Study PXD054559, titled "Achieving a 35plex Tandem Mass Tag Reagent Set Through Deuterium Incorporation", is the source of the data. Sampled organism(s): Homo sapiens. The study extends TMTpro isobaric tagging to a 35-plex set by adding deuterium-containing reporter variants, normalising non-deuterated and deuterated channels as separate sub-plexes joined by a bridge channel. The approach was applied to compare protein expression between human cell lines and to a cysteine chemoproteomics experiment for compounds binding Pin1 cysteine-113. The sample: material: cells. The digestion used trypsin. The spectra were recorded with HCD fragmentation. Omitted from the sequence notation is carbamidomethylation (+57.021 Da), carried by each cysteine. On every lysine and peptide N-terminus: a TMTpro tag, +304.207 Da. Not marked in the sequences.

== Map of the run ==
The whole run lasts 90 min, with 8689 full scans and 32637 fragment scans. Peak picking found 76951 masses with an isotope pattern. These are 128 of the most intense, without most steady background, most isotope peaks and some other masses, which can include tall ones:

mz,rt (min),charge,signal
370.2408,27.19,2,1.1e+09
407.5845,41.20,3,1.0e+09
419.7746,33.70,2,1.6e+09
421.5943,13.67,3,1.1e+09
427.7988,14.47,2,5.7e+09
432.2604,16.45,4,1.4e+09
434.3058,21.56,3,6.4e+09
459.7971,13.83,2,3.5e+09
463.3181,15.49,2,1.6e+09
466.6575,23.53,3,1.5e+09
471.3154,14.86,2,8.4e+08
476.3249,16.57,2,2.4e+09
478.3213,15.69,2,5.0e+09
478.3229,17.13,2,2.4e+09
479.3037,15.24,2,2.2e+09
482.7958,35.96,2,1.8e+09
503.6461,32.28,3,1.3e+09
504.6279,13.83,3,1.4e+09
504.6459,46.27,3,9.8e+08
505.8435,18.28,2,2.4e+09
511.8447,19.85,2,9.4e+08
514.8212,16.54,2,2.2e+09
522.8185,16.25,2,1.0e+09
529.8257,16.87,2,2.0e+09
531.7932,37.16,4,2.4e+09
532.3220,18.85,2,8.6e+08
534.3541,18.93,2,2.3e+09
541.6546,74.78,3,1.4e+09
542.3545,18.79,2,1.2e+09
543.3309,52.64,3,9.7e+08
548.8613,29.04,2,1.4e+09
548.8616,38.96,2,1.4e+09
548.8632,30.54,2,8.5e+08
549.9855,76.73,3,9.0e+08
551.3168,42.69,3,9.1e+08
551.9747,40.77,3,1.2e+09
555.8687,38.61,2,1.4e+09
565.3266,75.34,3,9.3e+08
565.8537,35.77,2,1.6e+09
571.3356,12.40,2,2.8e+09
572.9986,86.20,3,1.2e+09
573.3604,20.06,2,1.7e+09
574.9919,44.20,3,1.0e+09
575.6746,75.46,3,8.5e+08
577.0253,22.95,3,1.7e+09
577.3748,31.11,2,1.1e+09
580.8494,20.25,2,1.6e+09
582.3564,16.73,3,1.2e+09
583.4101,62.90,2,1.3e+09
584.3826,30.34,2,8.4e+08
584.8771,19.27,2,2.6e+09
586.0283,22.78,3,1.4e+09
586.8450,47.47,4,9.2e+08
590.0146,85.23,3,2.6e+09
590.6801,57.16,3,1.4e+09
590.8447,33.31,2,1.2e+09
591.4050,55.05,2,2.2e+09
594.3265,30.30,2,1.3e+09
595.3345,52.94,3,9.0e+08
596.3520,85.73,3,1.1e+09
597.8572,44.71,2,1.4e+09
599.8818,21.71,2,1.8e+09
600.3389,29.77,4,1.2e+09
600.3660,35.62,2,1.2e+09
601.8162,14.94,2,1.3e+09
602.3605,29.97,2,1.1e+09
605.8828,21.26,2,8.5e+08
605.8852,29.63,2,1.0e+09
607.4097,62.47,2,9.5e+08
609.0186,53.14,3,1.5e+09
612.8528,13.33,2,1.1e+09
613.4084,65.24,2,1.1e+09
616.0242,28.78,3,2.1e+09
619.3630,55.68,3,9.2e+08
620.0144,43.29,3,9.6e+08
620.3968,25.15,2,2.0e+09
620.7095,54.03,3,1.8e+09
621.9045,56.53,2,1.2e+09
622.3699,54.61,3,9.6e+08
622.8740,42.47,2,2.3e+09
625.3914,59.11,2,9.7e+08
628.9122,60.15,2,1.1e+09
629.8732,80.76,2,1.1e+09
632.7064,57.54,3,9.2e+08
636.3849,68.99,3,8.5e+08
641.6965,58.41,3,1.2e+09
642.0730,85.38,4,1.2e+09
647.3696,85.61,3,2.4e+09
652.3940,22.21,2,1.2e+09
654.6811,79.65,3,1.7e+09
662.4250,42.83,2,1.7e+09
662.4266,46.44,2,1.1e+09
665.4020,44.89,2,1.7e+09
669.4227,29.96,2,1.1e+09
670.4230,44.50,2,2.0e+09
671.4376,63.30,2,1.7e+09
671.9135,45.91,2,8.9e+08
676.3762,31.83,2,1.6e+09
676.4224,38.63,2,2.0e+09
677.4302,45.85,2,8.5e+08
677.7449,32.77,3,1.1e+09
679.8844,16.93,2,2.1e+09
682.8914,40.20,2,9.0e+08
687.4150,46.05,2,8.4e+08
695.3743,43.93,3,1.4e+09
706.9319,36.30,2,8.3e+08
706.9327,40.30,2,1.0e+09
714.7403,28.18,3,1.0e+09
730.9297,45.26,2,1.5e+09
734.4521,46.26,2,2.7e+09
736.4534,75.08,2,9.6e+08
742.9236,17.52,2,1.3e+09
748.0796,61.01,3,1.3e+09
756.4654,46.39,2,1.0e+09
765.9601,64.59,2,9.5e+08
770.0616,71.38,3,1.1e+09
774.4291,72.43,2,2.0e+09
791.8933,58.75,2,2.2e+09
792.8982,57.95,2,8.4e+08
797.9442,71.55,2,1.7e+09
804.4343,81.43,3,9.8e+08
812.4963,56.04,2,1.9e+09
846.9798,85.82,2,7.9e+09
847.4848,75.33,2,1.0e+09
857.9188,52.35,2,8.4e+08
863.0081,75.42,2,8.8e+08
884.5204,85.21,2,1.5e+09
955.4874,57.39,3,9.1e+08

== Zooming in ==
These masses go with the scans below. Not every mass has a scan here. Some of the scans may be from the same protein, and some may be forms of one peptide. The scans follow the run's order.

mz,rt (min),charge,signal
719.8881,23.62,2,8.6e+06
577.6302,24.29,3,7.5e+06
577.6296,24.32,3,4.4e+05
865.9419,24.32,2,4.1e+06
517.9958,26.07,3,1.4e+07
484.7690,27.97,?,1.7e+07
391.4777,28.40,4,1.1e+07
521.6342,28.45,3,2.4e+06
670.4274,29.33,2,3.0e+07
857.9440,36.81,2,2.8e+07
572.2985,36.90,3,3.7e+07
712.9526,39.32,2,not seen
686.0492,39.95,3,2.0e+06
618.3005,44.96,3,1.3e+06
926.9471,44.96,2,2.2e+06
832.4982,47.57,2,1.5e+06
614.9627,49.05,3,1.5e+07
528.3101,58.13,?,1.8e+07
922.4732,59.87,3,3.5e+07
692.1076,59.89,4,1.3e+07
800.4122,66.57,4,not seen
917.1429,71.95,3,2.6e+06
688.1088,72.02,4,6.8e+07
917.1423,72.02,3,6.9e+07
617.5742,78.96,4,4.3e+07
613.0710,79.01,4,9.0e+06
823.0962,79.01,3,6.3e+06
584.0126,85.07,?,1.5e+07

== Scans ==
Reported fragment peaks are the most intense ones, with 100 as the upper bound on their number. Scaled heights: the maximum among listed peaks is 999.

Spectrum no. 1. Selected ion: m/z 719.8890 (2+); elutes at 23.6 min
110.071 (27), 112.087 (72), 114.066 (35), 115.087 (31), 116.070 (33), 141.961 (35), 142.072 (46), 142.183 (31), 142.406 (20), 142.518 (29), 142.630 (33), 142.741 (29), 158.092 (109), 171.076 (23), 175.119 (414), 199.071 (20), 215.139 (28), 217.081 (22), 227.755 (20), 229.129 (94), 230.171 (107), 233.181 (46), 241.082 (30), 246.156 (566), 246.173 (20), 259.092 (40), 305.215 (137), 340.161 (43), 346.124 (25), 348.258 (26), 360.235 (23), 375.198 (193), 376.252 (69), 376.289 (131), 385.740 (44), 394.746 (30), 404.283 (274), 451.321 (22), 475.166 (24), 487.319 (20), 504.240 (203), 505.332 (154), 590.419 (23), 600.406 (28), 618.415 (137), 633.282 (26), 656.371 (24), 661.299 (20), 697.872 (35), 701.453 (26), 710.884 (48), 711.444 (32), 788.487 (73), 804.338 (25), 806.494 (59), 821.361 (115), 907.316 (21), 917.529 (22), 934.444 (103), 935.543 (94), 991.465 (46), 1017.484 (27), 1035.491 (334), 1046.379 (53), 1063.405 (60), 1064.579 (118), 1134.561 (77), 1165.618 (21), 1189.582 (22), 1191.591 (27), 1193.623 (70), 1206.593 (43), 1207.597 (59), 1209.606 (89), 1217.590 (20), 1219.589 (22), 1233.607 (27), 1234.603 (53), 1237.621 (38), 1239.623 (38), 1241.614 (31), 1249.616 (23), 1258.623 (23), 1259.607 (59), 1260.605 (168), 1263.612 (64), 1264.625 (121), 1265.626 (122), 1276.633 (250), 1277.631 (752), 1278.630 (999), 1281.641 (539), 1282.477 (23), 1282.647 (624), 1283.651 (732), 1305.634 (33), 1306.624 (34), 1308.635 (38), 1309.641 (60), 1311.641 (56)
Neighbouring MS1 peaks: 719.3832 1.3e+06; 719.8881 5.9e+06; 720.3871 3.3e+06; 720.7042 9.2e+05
Match: VTLTSEEEAR - 99%
What each peak is: R-NH3 immonium 112.087, y1-NH3 158.092, y1 175.119, y2-NH3 229.129, y2 246.156, whole tag 305.215, int SEE 346.124, y3 375.198, a1 376.289, b1 404.283, int SEEE 475.166, b2-H2O 487.319, y4 504.240, b2 505.332, a3 590.419, b3-H2O 600.406, b3 618.415, y5 633.282, b4-H2O 701.453, precursor-H2O²⁺ 710.884, b5-H2O 788.487, y7-NH3 804.338, b5 806.494, y7 821.361, b6-H2O 917.529, y8 934.444, b6 935.543, y9-H2O 1017.484, y9 1035.491, b7 1064.579, a8 1165.618, b8 1193.623

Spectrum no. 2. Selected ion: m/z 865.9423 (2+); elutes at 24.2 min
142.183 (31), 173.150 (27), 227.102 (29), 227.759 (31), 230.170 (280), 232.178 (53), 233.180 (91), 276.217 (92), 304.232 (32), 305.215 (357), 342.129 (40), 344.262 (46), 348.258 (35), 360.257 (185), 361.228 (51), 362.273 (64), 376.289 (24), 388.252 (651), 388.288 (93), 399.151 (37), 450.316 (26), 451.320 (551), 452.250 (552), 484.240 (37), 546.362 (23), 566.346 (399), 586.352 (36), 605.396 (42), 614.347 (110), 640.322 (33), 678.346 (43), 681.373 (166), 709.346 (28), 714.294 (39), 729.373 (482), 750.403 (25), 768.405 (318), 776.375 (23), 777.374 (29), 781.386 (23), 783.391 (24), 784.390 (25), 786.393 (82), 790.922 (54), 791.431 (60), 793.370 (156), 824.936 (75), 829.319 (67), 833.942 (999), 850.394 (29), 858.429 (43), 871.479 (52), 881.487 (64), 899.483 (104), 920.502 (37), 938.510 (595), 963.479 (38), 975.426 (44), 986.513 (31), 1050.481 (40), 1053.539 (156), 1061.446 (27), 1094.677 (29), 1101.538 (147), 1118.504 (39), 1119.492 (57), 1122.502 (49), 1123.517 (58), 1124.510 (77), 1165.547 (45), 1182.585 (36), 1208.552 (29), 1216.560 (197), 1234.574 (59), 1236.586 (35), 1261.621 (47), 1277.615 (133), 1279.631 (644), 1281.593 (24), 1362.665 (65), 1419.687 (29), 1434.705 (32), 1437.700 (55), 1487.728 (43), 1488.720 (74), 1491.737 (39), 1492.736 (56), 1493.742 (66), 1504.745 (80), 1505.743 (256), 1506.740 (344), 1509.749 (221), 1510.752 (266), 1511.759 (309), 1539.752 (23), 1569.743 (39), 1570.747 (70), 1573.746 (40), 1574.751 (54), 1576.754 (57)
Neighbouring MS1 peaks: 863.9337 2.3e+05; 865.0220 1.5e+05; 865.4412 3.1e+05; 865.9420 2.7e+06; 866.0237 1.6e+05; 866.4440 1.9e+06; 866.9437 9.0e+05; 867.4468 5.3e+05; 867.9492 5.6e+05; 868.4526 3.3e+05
Match: M[Oxidation]PEDGLSDDK - 99%
What each peak is: whole tag 305.215, int PED 342.129, int PEDG 399.151, y1 451.320, b1 452.250, y2 566.346, b3-CH4SO 614.347, y9²⁺ 640.322, b3 678.346, y3 681.373, b4-CH4SO 729.373, y4-H2O 750.403, y4 768.405, b5-CH4SO 786.393, b4 793.370, precursor-CH4SO²⁺ 833.942, b5 850.394, y5 881.487, b6-CH4SO 899.483, y6-H2O 920.502, y6 938.510, b6 963.479, b7-CH4SO 986.513, y7 1053.539, b8-CH4SO 1101.538, b8 1165.547, y8 1182.585, b9-CH4SO 1216.560, y9-H2O 1261.621, y9 1279.631

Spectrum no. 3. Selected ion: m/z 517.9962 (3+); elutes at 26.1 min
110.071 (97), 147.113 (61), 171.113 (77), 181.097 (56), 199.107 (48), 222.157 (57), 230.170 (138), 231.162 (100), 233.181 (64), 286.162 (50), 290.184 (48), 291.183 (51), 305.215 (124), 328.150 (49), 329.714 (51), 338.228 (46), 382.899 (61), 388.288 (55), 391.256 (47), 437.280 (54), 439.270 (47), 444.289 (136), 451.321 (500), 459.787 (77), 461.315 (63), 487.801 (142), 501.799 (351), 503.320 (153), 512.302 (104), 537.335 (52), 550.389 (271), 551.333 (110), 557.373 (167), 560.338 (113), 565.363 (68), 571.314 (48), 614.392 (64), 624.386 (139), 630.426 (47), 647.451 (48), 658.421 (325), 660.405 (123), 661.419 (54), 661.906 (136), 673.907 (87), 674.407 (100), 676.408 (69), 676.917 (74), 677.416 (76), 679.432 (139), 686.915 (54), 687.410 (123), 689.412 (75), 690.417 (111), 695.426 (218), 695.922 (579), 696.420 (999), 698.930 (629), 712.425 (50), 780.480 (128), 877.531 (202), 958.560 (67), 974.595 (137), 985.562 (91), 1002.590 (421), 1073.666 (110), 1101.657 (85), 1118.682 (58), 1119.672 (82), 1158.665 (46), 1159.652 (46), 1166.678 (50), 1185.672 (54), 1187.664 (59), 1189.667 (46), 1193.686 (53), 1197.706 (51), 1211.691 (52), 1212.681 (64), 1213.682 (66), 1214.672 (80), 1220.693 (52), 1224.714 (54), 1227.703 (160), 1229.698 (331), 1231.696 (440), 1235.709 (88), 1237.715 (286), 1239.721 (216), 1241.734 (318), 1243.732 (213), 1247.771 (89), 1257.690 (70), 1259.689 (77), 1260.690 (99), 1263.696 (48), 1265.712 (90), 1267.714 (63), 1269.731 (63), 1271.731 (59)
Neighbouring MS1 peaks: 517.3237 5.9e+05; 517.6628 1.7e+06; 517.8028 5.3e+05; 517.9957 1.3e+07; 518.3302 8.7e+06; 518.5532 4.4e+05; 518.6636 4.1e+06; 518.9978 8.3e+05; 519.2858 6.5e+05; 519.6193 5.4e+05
Match: RLTPTEVK - 99%
What each peak is: b1²⁺ 231.162, whole tag 305.215, int PTE 328.150, b3-NH3²⁺ 329.714, b3²⁺ 338.228, b5²⁺ 437.280, y5²⁺ 439.270, y1 451.321, b1 461.315, b6²⁺ 501.799, y7-H2O²⁺ 537.335, y2 550.389, b7²⁺ 551.333, b2-NH3 557.373, a3 647.451, b3-NH3 658.421, y3-H2O 661.419, y3 679.432, y4 780.480, y5 877.531, a6 974.595, b6-NH3 985.562, b6 1002.590, a7 1073.666, b7 1101.657

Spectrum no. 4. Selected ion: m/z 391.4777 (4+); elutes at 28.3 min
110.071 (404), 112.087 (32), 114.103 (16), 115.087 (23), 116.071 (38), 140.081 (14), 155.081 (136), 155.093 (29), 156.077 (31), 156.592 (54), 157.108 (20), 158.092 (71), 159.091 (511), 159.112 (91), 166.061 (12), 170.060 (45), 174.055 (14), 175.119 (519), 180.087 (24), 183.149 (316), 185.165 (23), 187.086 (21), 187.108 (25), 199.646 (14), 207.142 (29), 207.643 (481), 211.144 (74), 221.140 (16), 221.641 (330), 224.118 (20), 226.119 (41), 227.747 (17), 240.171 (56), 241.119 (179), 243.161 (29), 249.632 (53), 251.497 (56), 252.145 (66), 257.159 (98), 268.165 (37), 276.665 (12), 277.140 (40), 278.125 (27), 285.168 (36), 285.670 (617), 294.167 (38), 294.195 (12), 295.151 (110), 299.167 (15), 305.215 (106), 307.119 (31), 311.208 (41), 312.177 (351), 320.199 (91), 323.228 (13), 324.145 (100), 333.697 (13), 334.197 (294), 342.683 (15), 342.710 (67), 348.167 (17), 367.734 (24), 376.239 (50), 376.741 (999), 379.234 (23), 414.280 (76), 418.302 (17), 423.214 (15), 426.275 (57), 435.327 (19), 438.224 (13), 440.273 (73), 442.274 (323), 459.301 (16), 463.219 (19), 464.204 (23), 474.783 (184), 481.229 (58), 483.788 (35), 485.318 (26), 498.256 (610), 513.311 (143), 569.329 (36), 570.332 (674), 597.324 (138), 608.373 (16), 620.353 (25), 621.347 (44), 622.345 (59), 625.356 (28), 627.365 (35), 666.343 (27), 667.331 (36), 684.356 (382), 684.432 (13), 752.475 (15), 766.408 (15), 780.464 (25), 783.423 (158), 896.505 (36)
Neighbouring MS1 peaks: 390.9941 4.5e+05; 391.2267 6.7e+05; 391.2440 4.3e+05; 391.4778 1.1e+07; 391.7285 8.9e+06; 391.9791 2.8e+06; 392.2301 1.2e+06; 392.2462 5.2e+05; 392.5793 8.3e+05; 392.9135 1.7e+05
Match: HAGPIVSVWHR - 99%
What each peak is: H immonium 110.071, R-NH3 immonium 112.087, int GP 155.081, y2²⁺ 156.592, y1-H2O 157.108, y1-NH3 158.092, W immonium 159.091, int VS-CO 159.112, y1 175.119, int PI-CO 183.149, int VS 187.108, int PI 211.144, b1²⁺ 221.641, int AGP 226.119, y3-NH3²⁺ 241.119, y3²⁺ 249.632, b2²⁺ 257.159, int GPI 268.165, b3-H2O²⁺ 276.665, b3²⁺ 285.670, y2-H2O 294.167, y2-NH3 295.151, y4²⁺ 299.167, whole tag 305.215, y2 312.177, int WH 324.145, b4²⁺ 334.197, y5²⁺ 342.683, a1 414.280, int VWH 423.214, b6²⁺ 440.273, b1 442.274, b7-H2O²⁺ 474.783, y3-NH3 481.229, b7²⁺ 483.788, a2 485.318, y3 498.256, b2 513.311, b3 570.332, y4 597.324, y5-H2O 666.343, y5-NH3 667.331, y5 684.356, a5 752.475, y6-NH3 766.408, b5 780.464, y6 783.423, y7 896.505

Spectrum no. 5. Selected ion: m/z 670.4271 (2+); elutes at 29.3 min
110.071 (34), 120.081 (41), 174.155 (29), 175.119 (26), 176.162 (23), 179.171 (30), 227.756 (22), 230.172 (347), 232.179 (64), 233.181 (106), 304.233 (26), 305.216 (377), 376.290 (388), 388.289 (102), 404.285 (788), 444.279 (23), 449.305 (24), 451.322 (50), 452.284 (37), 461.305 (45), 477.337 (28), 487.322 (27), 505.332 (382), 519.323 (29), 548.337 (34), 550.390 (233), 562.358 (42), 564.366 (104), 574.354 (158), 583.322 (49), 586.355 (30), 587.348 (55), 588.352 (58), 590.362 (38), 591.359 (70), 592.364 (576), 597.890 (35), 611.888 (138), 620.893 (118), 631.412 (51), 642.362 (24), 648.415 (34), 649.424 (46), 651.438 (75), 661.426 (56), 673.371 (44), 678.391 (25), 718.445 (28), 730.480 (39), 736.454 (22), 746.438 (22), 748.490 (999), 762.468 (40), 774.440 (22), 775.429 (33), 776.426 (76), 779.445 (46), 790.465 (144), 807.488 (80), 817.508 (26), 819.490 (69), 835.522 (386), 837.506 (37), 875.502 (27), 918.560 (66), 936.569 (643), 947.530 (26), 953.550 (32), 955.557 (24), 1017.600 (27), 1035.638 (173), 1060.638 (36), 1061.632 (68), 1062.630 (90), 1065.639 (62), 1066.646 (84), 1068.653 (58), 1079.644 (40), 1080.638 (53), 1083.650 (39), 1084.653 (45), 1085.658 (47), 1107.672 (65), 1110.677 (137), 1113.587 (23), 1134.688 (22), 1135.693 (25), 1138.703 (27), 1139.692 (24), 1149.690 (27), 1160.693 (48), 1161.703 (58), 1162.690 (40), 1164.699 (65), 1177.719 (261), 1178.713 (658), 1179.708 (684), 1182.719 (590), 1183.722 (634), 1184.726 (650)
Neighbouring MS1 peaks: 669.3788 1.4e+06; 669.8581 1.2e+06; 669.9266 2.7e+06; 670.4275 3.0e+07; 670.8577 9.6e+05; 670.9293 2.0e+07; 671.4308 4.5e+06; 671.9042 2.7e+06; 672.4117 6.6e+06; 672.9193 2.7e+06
Match: VTSPTKV - 98%
What each peak is: whole tag 305.216, a1 376.290, b1 404.285, a2 477.337, b2-H2O 487.322, b2 505.332, y2 550.390, a3 564.366, b3-H2O 574.354, b3 592.364, b6²⁺ 611.888, int PTK 631.412, y3 651.438, precursor-H2O²⁺ 661.426, int SPTK 718.445, y4-H2O 730.480, y4 748.490, a5 762.468, b5 790.465, y5-H2O 817.508, y5 835.522, y6-H2O 918.560, y6 936.569

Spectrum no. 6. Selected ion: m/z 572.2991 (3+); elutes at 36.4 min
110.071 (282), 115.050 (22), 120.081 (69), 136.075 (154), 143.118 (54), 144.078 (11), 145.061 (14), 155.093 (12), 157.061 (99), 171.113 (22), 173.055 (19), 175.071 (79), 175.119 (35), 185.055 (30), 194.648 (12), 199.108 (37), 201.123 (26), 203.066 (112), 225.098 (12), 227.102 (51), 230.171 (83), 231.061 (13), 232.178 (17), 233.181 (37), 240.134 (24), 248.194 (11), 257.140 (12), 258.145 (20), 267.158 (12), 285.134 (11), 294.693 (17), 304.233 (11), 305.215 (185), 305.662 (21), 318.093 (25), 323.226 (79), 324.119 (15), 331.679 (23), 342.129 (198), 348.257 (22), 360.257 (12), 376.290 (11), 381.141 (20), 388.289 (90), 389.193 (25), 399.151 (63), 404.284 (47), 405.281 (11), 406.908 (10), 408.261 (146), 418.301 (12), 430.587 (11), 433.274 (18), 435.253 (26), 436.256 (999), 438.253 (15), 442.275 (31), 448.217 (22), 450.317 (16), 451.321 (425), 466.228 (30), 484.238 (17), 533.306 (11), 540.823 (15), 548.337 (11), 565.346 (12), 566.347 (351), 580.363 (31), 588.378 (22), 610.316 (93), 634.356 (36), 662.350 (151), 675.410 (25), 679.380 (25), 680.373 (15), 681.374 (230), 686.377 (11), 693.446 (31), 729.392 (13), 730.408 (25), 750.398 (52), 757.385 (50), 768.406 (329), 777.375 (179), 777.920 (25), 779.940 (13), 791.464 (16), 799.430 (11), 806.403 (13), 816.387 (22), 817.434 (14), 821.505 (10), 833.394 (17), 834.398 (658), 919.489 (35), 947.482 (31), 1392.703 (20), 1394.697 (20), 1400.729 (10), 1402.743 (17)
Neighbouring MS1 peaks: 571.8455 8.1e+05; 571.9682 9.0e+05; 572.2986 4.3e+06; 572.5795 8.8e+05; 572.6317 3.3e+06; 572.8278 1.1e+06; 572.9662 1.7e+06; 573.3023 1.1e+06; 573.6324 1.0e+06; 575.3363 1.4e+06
Compared with scan 2, this peptide measures about 15.99 Da lighter. The peaks in common include scan 2's y1, y2, y3 and y4. Moved by the same mass: scan 2's b1 to 436.256, b3 to 662.350, b4 to 777.375, b5 to 834.398, b6 to 947.482.
Match: MPEDGLSDDK - 99%
What each peak is: int GL-CO 143.118, int DG-CO 145.061, int GL 171.113, int DG 173.055, int SD-CO 175.071, int SD-H2O 185.055, int PE-CO 199.108, int LS 201.123, int SD 203.066, int PE 227.102, int DD 231.061, int GLS-H2O 240.134, int GLS 258.145, whole tag 305.215, int SDD 318.093, int PED-H2O 324.119, int PED 342.129, int PEDG 399.151, a1 408.261, b1 436.256, y1 451.321, b2 533.306, y2-H2O 548.337, y2 566.347, a3 634.356, b3 662.350, y3 681.374, y4-H2O 750.398, y4 768.406, b4 777.375, a5 806.403, b5-H2O 816.387, b5 834.398, a6 919.489, b6 947.482

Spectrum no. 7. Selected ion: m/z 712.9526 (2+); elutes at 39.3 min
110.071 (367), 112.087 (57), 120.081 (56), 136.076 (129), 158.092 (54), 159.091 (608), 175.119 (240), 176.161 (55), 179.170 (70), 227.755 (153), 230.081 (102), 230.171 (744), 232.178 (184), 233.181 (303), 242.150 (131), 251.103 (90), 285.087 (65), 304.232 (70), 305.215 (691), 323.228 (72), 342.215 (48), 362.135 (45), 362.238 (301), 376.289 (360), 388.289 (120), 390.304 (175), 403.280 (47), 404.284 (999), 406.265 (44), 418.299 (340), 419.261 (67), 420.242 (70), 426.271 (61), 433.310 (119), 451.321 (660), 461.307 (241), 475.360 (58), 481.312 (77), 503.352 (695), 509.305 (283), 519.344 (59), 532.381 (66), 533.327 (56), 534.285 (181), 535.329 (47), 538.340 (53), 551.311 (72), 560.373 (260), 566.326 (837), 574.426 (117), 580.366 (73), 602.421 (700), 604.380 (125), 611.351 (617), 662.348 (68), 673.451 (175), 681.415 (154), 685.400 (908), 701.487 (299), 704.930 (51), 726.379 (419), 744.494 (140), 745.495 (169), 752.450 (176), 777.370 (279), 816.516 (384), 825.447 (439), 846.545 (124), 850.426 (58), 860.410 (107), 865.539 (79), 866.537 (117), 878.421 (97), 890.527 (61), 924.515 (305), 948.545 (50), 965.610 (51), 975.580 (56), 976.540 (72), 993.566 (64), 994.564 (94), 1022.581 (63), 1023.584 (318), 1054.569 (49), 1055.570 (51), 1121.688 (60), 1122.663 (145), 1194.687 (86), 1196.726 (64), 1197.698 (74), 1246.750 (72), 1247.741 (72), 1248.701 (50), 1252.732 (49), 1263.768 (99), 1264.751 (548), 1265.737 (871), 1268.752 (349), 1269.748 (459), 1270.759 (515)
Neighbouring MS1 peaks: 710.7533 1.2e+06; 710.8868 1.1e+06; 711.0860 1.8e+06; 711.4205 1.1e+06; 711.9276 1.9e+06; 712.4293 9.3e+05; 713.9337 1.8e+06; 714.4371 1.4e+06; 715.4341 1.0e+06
Match: GVVLATEK - 90%
What each peak is: whole tag 305.215, b1 362.238, a2 433.310, y1 451.321, b2 461.307, a3 532.381, b3 560.373, y2 580.366, b4 673.451, y3 681.415, b5 744.494, y4 752.450, y5 865.539

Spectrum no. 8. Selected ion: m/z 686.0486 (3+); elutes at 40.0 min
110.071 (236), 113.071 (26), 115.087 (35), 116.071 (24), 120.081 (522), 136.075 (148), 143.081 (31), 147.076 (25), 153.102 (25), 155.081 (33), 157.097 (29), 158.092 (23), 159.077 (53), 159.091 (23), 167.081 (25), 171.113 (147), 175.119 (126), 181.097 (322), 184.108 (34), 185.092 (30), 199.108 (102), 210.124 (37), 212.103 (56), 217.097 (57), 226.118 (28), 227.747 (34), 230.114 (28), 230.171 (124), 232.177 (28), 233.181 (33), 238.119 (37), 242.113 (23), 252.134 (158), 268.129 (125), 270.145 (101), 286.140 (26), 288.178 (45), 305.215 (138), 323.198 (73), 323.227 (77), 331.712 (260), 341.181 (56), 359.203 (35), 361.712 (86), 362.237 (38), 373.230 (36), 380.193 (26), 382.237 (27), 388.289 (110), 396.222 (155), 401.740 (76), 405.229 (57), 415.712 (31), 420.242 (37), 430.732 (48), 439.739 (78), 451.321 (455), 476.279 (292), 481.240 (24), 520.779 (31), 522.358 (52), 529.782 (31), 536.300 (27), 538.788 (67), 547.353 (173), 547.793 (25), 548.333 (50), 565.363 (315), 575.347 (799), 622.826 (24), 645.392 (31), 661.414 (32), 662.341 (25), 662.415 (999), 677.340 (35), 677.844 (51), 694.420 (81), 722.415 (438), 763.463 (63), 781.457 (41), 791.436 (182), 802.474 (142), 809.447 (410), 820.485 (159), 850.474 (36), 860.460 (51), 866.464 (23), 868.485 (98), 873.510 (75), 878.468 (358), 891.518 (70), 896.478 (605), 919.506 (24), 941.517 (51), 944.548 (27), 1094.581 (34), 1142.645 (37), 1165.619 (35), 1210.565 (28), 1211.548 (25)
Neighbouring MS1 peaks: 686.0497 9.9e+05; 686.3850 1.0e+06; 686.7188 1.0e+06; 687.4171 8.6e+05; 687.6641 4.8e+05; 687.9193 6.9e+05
Match: GNVFSSPTAAGTPNK - 99%
What each peak is: int AA-CO 115.087, F immonium 120.081, int AA 143.081, int SP-CO 157.097, int GT 159.077, int SP-H2O 167.081, int PT-CO 171.113, int PT-H2O 181.097, int PN-CO 184.108, int SP 185.092, int PT 199.108, int PN 212.103, int AGT 230.114, int PTA-H2O 252.134, int SPT-H2O 268.129, int PTA 270.145, int SPT 286.140, whole tag 305.215, y3-NH3²⁺ 323.198, y3²⁺ 331.712, int PTAA 341.181, b1 362.237, y4-H2O²⁺ 373.230, y4²⁺ 382.237, y5-H2O²⁺ 401.740, y1 451.321, b2 476.279, a3 547.353, y2-NH3 548.333, y2 565.363, b3 575.347, y3-NH3 645.392, y3 662.415, a4 694.420, b4 722.415, y4 763.463, a5 781.457, b5-H2O 791.436, y5-H2O 802.474, b5 809.447, y5 820.485, a6 868.485, y6-H2O 873.510, b6-H2O 878.468, y6 891.518, b6 896.478, y7-H2O 944.548, b8 1094.581, y9-H2O 1142.645, b9 1165.619

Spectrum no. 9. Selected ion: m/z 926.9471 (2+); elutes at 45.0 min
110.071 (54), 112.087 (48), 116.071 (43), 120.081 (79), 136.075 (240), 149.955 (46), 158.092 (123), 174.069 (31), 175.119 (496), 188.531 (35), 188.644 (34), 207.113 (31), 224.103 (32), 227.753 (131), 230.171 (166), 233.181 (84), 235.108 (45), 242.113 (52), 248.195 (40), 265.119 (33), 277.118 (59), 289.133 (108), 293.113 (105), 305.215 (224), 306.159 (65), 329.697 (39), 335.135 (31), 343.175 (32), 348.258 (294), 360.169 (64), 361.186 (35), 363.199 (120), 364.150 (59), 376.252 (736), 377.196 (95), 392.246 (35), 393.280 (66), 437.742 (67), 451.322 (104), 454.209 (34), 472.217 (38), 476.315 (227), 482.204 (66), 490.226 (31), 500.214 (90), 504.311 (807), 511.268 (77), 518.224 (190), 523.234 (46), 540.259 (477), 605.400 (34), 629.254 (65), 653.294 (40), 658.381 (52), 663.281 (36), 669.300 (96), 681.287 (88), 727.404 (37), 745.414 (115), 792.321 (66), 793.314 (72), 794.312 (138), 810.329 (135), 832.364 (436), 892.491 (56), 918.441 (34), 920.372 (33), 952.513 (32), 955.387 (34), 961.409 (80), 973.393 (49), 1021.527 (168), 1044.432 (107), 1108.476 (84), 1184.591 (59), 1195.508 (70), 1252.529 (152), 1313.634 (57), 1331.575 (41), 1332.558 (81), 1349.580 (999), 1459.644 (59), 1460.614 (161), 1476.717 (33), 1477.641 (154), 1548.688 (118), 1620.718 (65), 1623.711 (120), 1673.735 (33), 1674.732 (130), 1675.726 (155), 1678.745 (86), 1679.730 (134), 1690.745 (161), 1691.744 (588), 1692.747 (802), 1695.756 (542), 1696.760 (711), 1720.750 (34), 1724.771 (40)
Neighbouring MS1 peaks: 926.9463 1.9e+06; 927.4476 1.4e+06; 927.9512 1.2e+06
Match: AQPGSFEYEYAMR - 99%
What each peak is: R-NH3 immonium 112.087, F immonium 120.081, Y immonium 136.075, y1-NH3 158.092, y1 175.119, int SF-CO 207.113, int PGS-H2O 224.103, int SF 235.108, int PGS 242.113, int EY-CO 265.119, int FE 277.118, y2-NH3 289.133, int EY 293.113, whole tag 305.215, y2 306.159, a1 348.258, y3-NH3 360.169, int SFE 364.150, b1 376.252, y3 377.196, a2 476.315, b2 504.311, int PGSFE 518.224, y4-NH3 523.234, y4 540.259, b4 658.381, y5 669.300, int PGSFEY 681.287, b5-H2O 727.404, b5 745.414, y6 832.364, b6 892.491, precursor-NH3²⁺ 918.441, y7 961.409, b7 1021.527, y8 1108.476, b8 1184.591, y9 1195.508, y10 1252.529, b9 1313.634, y11-H2O 1331.575, y11-NH3 1332.558, y11 1349.580, y12-NH3 1460.614, y12 1477.641

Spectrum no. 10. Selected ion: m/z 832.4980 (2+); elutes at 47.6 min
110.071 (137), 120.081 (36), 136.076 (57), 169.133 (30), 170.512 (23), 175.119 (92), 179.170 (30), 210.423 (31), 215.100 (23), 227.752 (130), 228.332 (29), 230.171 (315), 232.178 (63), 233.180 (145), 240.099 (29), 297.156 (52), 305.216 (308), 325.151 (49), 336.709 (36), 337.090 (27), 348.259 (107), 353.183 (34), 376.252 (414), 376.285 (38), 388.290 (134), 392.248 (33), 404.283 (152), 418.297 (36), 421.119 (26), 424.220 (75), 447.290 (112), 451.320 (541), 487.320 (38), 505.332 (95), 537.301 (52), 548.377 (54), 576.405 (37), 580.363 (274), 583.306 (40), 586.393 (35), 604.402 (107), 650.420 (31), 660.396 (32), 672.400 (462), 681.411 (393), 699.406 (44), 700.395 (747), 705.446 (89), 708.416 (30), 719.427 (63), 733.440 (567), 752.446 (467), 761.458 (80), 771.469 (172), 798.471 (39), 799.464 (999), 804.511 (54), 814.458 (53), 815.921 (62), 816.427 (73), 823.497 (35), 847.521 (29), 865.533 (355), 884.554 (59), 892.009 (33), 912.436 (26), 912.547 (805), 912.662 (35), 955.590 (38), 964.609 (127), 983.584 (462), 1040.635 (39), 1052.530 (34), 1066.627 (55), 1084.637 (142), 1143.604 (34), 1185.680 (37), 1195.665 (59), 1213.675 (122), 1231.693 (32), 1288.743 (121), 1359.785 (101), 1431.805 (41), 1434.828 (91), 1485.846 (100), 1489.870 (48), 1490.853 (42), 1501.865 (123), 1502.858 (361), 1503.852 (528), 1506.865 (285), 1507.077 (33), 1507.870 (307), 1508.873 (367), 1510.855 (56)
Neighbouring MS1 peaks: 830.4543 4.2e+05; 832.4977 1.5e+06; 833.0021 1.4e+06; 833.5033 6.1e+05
Compared with scan 7, the neutral mass is about 239.09 Da heavier. The peaks in common include scan 7's y1, y2, y3, y4 and y5. Moved by the same mass: that scan's b2 to 700.395 (b5 here), b3 to 799.464 (b6 here), b4 to 912.547 (b7 here), b5 to 983.584 (b8 here).
Match: AAN[Ammonia-loss]GVVLATEK - 70%
What each peak is: whole tag 305.216, int AN[Ammonia-loss]GV 325.151, a1 348.259, int N[Ammonia-loss]GVV 353.183, b1 376.252, b2 447.290, y1 451.320, y2 580.363, a5 672.400, y3 681.411, b5 700.395, y4 752.446, a6 771.469, b6 799.464, precursor-H2O²⁺ 823.497, y5-H2O 847.521, y5 865.533, a7 884.554, b7 912.547, a8 955.590, y6 964.609, b8 983.584, b9-H2O 1066.627, b9 1084.637, a10 1185.680, b10-H2O 1195.665, b10 1213.675, y10 1288.743

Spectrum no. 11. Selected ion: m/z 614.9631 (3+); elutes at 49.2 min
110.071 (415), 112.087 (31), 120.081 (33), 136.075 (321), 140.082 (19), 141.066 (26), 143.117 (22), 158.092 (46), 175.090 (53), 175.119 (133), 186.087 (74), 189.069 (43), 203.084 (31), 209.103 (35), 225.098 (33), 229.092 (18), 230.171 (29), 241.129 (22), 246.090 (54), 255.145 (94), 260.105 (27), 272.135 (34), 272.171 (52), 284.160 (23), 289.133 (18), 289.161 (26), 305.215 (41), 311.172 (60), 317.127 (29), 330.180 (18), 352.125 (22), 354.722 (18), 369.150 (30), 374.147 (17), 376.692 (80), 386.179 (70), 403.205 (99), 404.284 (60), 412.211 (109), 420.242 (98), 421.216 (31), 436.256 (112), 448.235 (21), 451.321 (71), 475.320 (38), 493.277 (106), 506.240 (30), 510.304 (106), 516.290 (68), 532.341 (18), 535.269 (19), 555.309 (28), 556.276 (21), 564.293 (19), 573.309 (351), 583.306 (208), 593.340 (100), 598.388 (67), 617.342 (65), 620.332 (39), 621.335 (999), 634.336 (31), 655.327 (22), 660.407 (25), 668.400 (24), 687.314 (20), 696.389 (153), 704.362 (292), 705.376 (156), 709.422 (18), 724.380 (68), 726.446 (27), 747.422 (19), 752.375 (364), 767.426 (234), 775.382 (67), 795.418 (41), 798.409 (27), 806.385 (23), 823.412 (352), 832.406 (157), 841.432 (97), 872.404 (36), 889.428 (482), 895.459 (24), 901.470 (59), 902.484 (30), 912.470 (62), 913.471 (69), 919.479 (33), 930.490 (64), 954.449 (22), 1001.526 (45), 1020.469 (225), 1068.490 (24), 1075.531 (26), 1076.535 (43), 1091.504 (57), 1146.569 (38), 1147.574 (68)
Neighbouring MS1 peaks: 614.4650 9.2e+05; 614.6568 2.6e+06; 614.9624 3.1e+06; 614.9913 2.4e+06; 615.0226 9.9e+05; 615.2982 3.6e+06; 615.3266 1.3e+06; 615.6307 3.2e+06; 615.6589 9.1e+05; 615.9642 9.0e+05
Match: MGQMAMGGAMGINNR - 99%
What each peak is: R-NH3 immonium 112.087, y1-NH3 158.092, int MA-CO 175.090, y1 175.119, int GQ 186.087, int MG 189.069, int MA 203.084, int NN 229.092, int MGG 246.090, int QM 260.105, y2-NH3 272.135, y2 289.161, whole tag 305.215, int GQM 317.127, y3-NH3 386.179, y3 403.205, b1 436.256, b2 493.277, y4 516.290, y5-NH3 556.276, y5 573.309, a3 593.340, b3 621.335, y6-NH3 687.314, a4 724.380, b4 752.375, y7 775.382, a5 795.418, b5-NH3 806.385, b5 823.412, y8 832.406, y9-NH3 872.404, y9 889.428, b6 954.449, y10 1020.469, b8 1068.490, y11 1091.504
Apparently also in the isolation window: DYIAYAHSTIMPR/3 at m/z 614.66, with y2 272.171, b2 583.306, y5 617.342, b3 696.389, b4 767.426, y7 841.432, y8 912.470, b5 930.490, b6 1001.526, y9 1075.531, y10 1146.569

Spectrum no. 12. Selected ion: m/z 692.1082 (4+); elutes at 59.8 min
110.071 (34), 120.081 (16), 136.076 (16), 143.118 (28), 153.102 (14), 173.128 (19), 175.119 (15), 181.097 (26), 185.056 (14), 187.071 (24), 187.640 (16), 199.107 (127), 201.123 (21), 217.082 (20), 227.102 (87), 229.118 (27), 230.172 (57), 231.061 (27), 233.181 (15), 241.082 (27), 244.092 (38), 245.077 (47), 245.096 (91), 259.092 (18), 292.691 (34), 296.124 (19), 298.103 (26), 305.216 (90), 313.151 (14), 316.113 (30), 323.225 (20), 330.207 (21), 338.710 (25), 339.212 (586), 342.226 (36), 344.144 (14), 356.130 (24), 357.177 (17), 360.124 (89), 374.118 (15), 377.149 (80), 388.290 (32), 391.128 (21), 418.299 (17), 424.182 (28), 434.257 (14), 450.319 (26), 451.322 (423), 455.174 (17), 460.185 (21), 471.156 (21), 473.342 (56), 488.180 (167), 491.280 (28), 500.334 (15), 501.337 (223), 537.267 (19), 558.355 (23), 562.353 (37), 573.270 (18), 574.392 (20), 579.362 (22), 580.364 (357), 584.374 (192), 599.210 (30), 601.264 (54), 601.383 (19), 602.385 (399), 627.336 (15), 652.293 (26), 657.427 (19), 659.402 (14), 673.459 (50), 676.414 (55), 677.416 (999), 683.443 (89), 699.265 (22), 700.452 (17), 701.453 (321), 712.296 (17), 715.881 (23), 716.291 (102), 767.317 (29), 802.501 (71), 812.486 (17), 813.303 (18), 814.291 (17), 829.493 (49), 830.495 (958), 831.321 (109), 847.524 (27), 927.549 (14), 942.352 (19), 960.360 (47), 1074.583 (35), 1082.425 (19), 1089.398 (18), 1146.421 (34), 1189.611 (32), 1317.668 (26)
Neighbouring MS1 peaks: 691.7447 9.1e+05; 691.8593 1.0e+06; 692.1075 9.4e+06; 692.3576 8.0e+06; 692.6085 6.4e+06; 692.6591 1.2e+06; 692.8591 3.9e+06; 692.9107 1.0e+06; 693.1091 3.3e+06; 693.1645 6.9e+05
Match: PVTVEPM[Oxidation]DQLDDEEGLPEK - 99%
What each peak is: int VT-CO 173.128, int EG 187.071, int EP-CO 199.107, int VT 201.123, int DE-CO 217.082, int EP 227.102, int VE 229.118, int DD 231.061, int EE-H2O 241.082, int DQ 244.092, int DE 245.077, int PM[Oxidation] 245.096, int EE 259.092, int EEG-H2O 298.103, whole tag 305.216, int EEG 316.113, y3-H2O²⁺ 330.207, y3²⁺ 339.212, int LDD 344.144, int DQL 357.177, int PM[Oxidation]D 360.124, int DEE 374.118, int M[Oxidation]DQ 391.128, y1 451.322, a2 473.342, int PM[Oxidation]DQ 488.180, b2 501.337, y2-H2O 562.353, a3 574.392, y2 580.364, b3-H2O 584.374, int PM[Oxidation]DQL 601.264, b3 602.385, y3-H2O 659.402, a4 673.459, y3 677.416, b4-H2O 683.443, b4 701.453, int PM[Oxidation]DQLD 716.291, a5 802.501, b5-H2O 812.486, b5 830.495, y5 847.524, b6 927.549, b7 1074.583, b8 1189.611, b9 1317.668

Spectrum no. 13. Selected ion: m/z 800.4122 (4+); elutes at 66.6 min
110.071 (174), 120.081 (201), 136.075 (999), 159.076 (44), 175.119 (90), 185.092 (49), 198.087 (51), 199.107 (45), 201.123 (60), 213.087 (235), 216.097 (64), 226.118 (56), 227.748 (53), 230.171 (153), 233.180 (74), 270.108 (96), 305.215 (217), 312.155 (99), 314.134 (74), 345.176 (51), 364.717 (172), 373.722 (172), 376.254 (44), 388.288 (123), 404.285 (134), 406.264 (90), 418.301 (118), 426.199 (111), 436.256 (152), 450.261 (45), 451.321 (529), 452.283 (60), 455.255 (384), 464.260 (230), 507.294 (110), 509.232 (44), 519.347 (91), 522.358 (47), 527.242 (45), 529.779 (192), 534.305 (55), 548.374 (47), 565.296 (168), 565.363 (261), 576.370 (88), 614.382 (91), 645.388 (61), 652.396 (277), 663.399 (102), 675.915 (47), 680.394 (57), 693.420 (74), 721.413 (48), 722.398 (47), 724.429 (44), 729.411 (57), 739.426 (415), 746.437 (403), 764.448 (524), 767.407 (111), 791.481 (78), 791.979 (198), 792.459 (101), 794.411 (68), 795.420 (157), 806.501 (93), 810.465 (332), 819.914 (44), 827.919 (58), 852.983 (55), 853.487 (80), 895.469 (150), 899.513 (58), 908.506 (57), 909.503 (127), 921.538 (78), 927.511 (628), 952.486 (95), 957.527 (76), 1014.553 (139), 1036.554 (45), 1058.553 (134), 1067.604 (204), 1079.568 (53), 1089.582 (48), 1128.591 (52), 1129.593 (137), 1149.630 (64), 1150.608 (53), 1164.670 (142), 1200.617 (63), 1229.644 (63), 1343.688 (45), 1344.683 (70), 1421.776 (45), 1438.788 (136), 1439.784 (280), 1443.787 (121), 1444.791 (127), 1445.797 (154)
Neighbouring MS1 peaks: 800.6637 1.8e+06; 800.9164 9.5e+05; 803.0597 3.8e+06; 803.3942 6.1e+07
Match: TIGSTYMAASGVTPDVNTNGFASSNK - 99%
What each peak is: F immonium 120.081, Y immonium 136.075, int AS 159.076, int PD-CO 185.092, int NT-H2O 198.087, int TP 199.107, int VT 201.123, int PD 213.087, int NT 216.097, whole tag 305.215, int PDV 312.155, int TPD 314.134, int SGVT 345.176, b1 406.264, int PDVN 426.199, y1 451.321, b2 519.347, a3 548.374, y2 565.363, b3 576.370, b4-H2O 645.388, y3 652.396, b4 663.399, y4-H2O 721.413, y4-NH3 722.398, y4 739.426, b5-H2O 746.437, b5 764.448, y5-H2O 792.459, y5 810.465, y13²⁺ 827.919, a6 899.513, b6-H2O 909.503, b6 927.511, y6 957.527, y7 1014.553, b7 1058.553, y8 1128.591, b8 1129.593, b9 1200.617, y9 1229.644, y10 1343.688, b11 1344.683

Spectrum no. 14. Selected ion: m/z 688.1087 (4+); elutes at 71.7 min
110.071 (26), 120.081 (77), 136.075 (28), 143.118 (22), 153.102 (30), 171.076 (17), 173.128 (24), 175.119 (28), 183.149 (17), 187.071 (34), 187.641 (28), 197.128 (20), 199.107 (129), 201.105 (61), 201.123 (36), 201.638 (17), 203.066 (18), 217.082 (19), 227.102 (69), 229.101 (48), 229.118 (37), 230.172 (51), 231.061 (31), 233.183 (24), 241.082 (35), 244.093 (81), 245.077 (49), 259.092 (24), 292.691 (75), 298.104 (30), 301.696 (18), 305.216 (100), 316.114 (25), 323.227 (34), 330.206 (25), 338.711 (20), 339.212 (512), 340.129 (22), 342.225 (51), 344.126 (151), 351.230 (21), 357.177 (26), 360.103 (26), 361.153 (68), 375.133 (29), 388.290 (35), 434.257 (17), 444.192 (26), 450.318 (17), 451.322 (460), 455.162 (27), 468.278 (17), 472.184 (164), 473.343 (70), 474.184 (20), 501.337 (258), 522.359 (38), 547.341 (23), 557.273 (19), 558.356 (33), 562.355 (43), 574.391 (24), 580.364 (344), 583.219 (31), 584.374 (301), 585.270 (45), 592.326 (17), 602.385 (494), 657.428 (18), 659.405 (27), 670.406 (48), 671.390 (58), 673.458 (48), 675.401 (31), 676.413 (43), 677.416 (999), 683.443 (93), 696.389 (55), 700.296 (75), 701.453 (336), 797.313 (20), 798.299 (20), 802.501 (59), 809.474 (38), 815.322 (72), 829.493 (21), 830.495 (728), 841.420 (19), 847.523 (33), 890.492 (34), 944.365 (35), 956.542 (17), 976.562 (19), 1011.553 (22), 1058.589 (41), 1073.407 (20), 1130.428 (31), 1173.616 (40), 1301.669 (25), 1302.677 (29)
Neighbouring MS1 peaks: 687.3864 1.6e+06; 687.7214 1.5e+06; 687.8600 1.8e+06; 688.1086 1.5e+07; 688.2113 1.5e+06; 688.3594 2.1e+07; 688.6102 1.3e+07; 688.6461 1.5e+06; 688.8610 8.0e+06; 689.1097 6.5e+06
Against scan 12, the neutral mass is about 16.00 Da lighter. Recurring here: that scan's b3, b4, b5, y1, y2, y3, y3²⁺ and y5. Moved by the same mass: that scan's b7 to 1058.589, b8 to 1173.616, b9 to 1301.669.
Match: PVTVEPMDQLDDEEGLPEK - 99%
What each peak is: int VT-CO 173.128, int EG 187.071, int EP-CO 199.107, int PM-CO 201.105, int VT 201.123, int DD-CO 203.066, int DE-CO 217.082, int EP 227.102, int PM 229.101, int VE 229.118, int DD 231.061, int EE-H2O 241.082, int DQ 244.093, int DE 245.077, int EE 259.092, int EEG-H2O 298.104, whole tag 305.216, int EEG 316.114, y3-H2O²⁺ 330.206, y3²⁺ 339.212, int PMD 344.126, int DQL 357.177, int DDE 360.103, int MDQ 375.133, y1 451.322, int PMDQ 472.184, a2 473.343, b2 501.337, y2-H2O 562.355, a3 574.391, y2 580.364, b3-H2O 584.374, int PMDQL 585.270, b3 602.385, y3-H2O 659.405, a4 673.458, y3 677.416, b4-H2O 683.443, int PMDQLD 700.296, b4 701.453, a5 802.501, b5 830.495, y5 847.523, y6 976.562, b7 1058.589, b8 1173.616, b9 1301.669, b9 iso1 1302.677

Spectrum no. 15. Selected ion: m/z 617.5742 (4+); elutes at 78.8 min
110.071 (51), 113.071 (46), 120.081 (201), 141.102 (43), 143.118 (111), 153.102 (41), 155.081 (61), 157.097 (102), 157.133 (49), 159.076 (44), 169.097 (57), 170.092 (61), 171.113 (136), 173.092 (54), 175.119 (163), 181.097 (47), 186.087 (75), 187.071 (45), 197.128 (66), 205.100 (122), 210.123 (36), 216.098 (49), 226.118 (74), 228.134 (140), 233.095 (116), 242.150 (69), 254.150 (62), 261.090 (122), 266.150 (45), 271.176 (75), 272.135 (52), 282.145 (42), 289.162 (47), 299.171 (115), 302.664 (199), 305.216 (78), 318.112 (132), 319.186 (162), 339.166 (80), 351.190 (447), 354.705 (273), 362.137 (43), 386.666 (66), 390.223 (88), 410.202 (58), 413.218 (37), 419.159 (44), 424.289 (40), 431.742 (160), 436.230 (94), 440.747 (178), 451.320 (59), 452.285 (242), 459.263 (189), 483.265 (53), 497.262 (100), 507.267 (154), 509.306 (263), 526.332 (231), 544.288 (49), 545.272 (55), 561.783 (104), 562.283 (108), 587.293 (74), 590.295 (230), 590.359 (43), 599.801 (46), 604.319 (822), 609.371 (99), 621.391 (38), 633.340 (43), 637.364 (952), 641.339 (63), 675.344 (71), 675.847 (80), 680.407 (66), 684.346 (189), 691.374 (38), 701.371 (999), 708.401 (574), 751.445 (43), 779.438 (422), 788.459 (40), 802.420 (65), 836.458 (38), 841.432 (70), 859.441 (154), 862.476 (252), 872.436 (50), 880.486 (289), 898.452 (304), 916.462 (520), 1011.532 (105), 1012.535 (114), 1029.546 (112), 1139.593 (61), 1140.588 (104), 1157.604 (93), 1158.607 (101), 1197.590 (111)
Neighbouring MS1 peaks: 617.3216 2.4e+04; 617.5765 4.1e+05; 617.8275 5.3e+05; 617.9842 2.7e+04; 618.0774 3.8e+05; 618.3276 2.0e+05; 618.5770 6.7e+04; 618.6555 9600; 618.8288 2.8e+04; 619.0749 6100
Match: FGQAATMEGIGAIGGTPPAFNR - 99%
What each peak is: F immonium 120.081, int PA-CO 141.102, int GI-CO 143.118, int AT-H2O 155.081, int GT 159.076, int PA 169.097, int GI 171.113, int AT 173.092, y1 175.119, int GQ 186.087, int EG 187.071, int TM-CO 205.100, int GGT 216.098, int GIG 228.134, int TM 233.095, int IGA 242.150, int ME 261.090, int PPA 266.150, y2-NH3 272.135, y2 289.162, int GIGA 299.171, y5²⁺ 302.664, whole tag 305.216, int MEG 318.112, y6²⁺ 351.190, int TME 362.137, int PPAF 413.218, int TMEG 419.159, a1 424.289, y3 436.230, b1 452.285, y4 507.267, b2 509.306, y5-NH3 587.293, y5 604.319, a3 609.371, b3 637.364, a4 680.407, y6-NH3 684.346, b4-NH3 691.374, y6 701.371, b4 708.401, a5 751.445, b5 779.438, y7 802.420, y8-H2O 841.432, y8 859.441, b6-H2O 862.476, b6 880.486, y9-H2O 898.452, y9 916.462, b7 1011.532, b7 iso1 1012.535, y10 1029.546, y12-H2O 1139.593, y12 1157.604, y12 iso1 1158.607, b9 1197.590

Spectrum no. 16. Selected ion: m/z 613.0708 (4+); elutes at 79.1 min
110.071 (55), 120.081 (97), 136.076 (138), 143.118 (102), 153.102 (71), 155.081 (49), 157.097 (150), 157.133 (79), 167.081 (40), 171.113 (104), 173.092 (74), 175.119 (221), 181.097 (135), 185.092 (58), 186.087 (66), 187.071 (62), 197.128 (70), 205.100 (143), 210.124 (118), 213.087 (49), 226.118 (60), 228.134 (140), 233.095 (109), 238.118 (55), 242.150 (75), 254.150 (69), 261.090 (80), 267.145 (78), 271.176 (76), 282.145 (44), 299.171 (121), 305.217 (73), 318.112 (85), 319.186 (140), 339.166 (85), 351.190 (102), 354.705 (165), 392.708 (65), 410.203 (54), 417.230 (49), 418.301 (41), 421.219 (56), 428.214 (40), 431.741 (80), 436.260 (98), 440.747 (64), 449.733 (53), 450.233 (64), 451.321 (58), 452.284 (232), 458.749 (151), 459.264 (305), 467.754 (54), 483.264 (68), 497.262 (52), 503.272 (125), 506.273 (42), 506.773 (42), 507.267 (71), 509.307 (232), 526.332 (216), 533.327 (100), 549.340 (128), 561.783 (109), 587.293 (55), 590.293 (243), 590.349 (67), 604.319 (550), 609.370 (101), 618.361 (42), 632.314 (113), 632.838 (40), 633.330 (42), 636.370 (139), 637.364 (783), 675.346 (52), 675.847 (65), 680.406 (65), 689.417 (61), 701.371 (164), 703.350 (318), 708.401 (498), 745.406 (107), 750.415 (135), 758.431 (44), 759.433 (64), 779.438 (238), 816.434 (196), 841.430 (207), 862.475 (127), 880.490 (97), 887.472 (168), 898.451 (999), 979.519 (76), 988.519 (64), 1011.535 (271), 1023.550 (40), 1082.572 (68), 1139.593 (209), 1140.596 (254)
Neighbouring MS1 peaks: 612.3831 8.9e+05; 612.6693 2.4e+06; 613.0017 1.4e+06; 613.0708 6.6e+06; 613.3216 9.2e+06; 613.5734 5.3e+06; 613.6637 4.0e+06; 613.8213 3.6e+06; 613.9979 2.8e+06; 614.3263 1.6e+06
Against scan 15, this peptide measures about 18.01 Da lighter. Shared peaks include that scan's b5, b6, b7, y1, y4, y5, y6 and y6²⁺. Moved by the same mass: that scan's y8 to 841.430, y9 to 898.451, y12 to 1139.593.
Match: FGQAATMEGIGAIGGT[Dehydrated]PPAFNR - 90%
What each peak is: F immonium 120.081, int GI-CO 143.118, int T[Dehydrated]P-CO 153.102, int AT-H2O 155.081, int GI 171.113, int AT 173.092, y1 175.119, int T[Dehydrated]P 181.097, int GQ 186.087, int EG 187.071, int TM-CO 205.100, int GIG 228.134, int TM 233.095, int GT[Dehydrated]P 238.118, int IGA 242.150, int ME 261.090, int GIGA 299.171, whole tag 305.217, int MEG 318.112, y6²⁺ 351.190, y7²⁺ 392.708, y8²⁺ 421.219, y9²⁺ 449.733, b1 452.284, y10-H2O²⁺ 497.262, y10²⁺ 506.273, y10²⁺ iso1 506.773, y4 507.267, b2 509.307, y12-NH3²⁺ 561.783, y5-NH3 587.293, y5 604.319, a3 609.370, b3 637.364, a4 680.406, y6 701.371, b4 708.401, b5 779.438, y8 841.430, b6-H2O 862.475, b6 880.490, y9 898.451, b7 1011.535, y11 1082.572, y12 1139.593, y12 iso1 1140.596

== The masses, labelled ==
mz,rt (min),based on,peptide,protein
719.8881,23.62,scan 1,VTLTSEEEAR,LDHA
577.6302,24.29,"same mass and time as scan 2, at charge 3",M[Oxidation]PEDGLSDDK,CALD1
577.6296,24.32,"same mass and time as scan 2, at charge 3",M[Oxidation]PEDGLSDDK,CALD1
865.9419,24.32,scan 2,M[Oxidation]PEDGLSDDK,CALD1
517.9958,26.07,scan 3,RLTPTEVK,PSMA2
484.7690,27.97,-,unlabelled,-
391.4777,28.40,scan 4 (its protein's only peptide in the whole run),HAGPIVSVWHR,RPRD1B (rests on one peptide)
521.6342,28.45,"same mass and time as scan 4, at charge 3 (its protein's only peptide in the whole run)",HAGPIVSVWHR,RPRD1B (rests on one peptide)
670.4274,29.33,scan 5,VTSPTKV,CALD1
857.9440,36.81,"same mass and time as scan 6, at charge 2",MPEDGLSDDK,CALD1
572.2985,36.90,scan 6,MPEDGLSDDK,CALD1
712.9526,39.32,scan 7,GVVLATEK,PSMA2
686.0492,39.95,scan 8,GNVFSSPTAAGTPNK,CALD1
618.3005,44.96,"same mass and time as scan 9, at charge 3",AQPGSFEYEYAMR,NONO
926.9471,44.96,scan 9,AQPGSFEYEYAMR,NONO
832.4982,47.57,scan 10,AAN[Ammonia-loss]GVVLATEK (uncertain),"PSMA2, if the peptide is right"
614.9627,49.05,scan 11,MGQMAMGGAMGINNR,NONO
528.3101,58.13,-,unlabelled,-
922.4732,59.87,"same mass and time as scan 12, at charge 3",PVTVEPM[Oxidation]DQLDDEEGLPEK,NONO
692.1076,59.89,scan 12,PVTVEPM[Oxidation]DQLDDEEGLPEK,NONO
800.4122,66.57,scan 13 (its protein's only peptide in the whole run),TIGSTYMAASGVTPDVNTNGFASSNK,ADCY3 (rests on one peptide)
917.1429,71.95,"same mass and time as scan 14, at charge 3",PVTVEPMDQLDDEEGLPEK,NONO
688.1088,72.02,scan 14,PVTVEPMDQLDDEEGLPEK,NONO
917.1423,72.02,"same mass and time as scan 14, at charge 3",PVTVEPMDQLDDEEGLPEK,NONO
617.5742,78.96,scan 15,FGQAATMEGIGAIGGTPPAFNR,NONO
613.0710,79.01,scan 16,FGQAATMEGIGAIGGT[Dehydrated]PPAFNR,NONO
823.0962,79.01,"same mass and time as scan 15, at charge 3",FGQAATMEGIGAIGGTPPAFNR,NONO
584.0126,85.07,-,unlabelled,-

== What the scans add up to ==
- Scans 2, 5, 6 and 8: 3 peptides of Caldesmon (CALD1, Q05682). These scans cover residues 622-631, 719-733 and 787-793 of its 793 residues.
- Scans 3 and 7: 2 peptides of Proteasome subunit alpha type-2 (PSMA2, P25787). These scans cover residues 43-50 and 220-227 of its 234 residues. Scan 10 may belong here too.
- Scans 9, 11, 12, 14, 15 and 16: 4 peptides of Non-POU domain-containing octamer-binding protein (NONO, Q15233). These scans cover residues 221-239, 258-270, 384-398 and 435-456 of its 471 residues.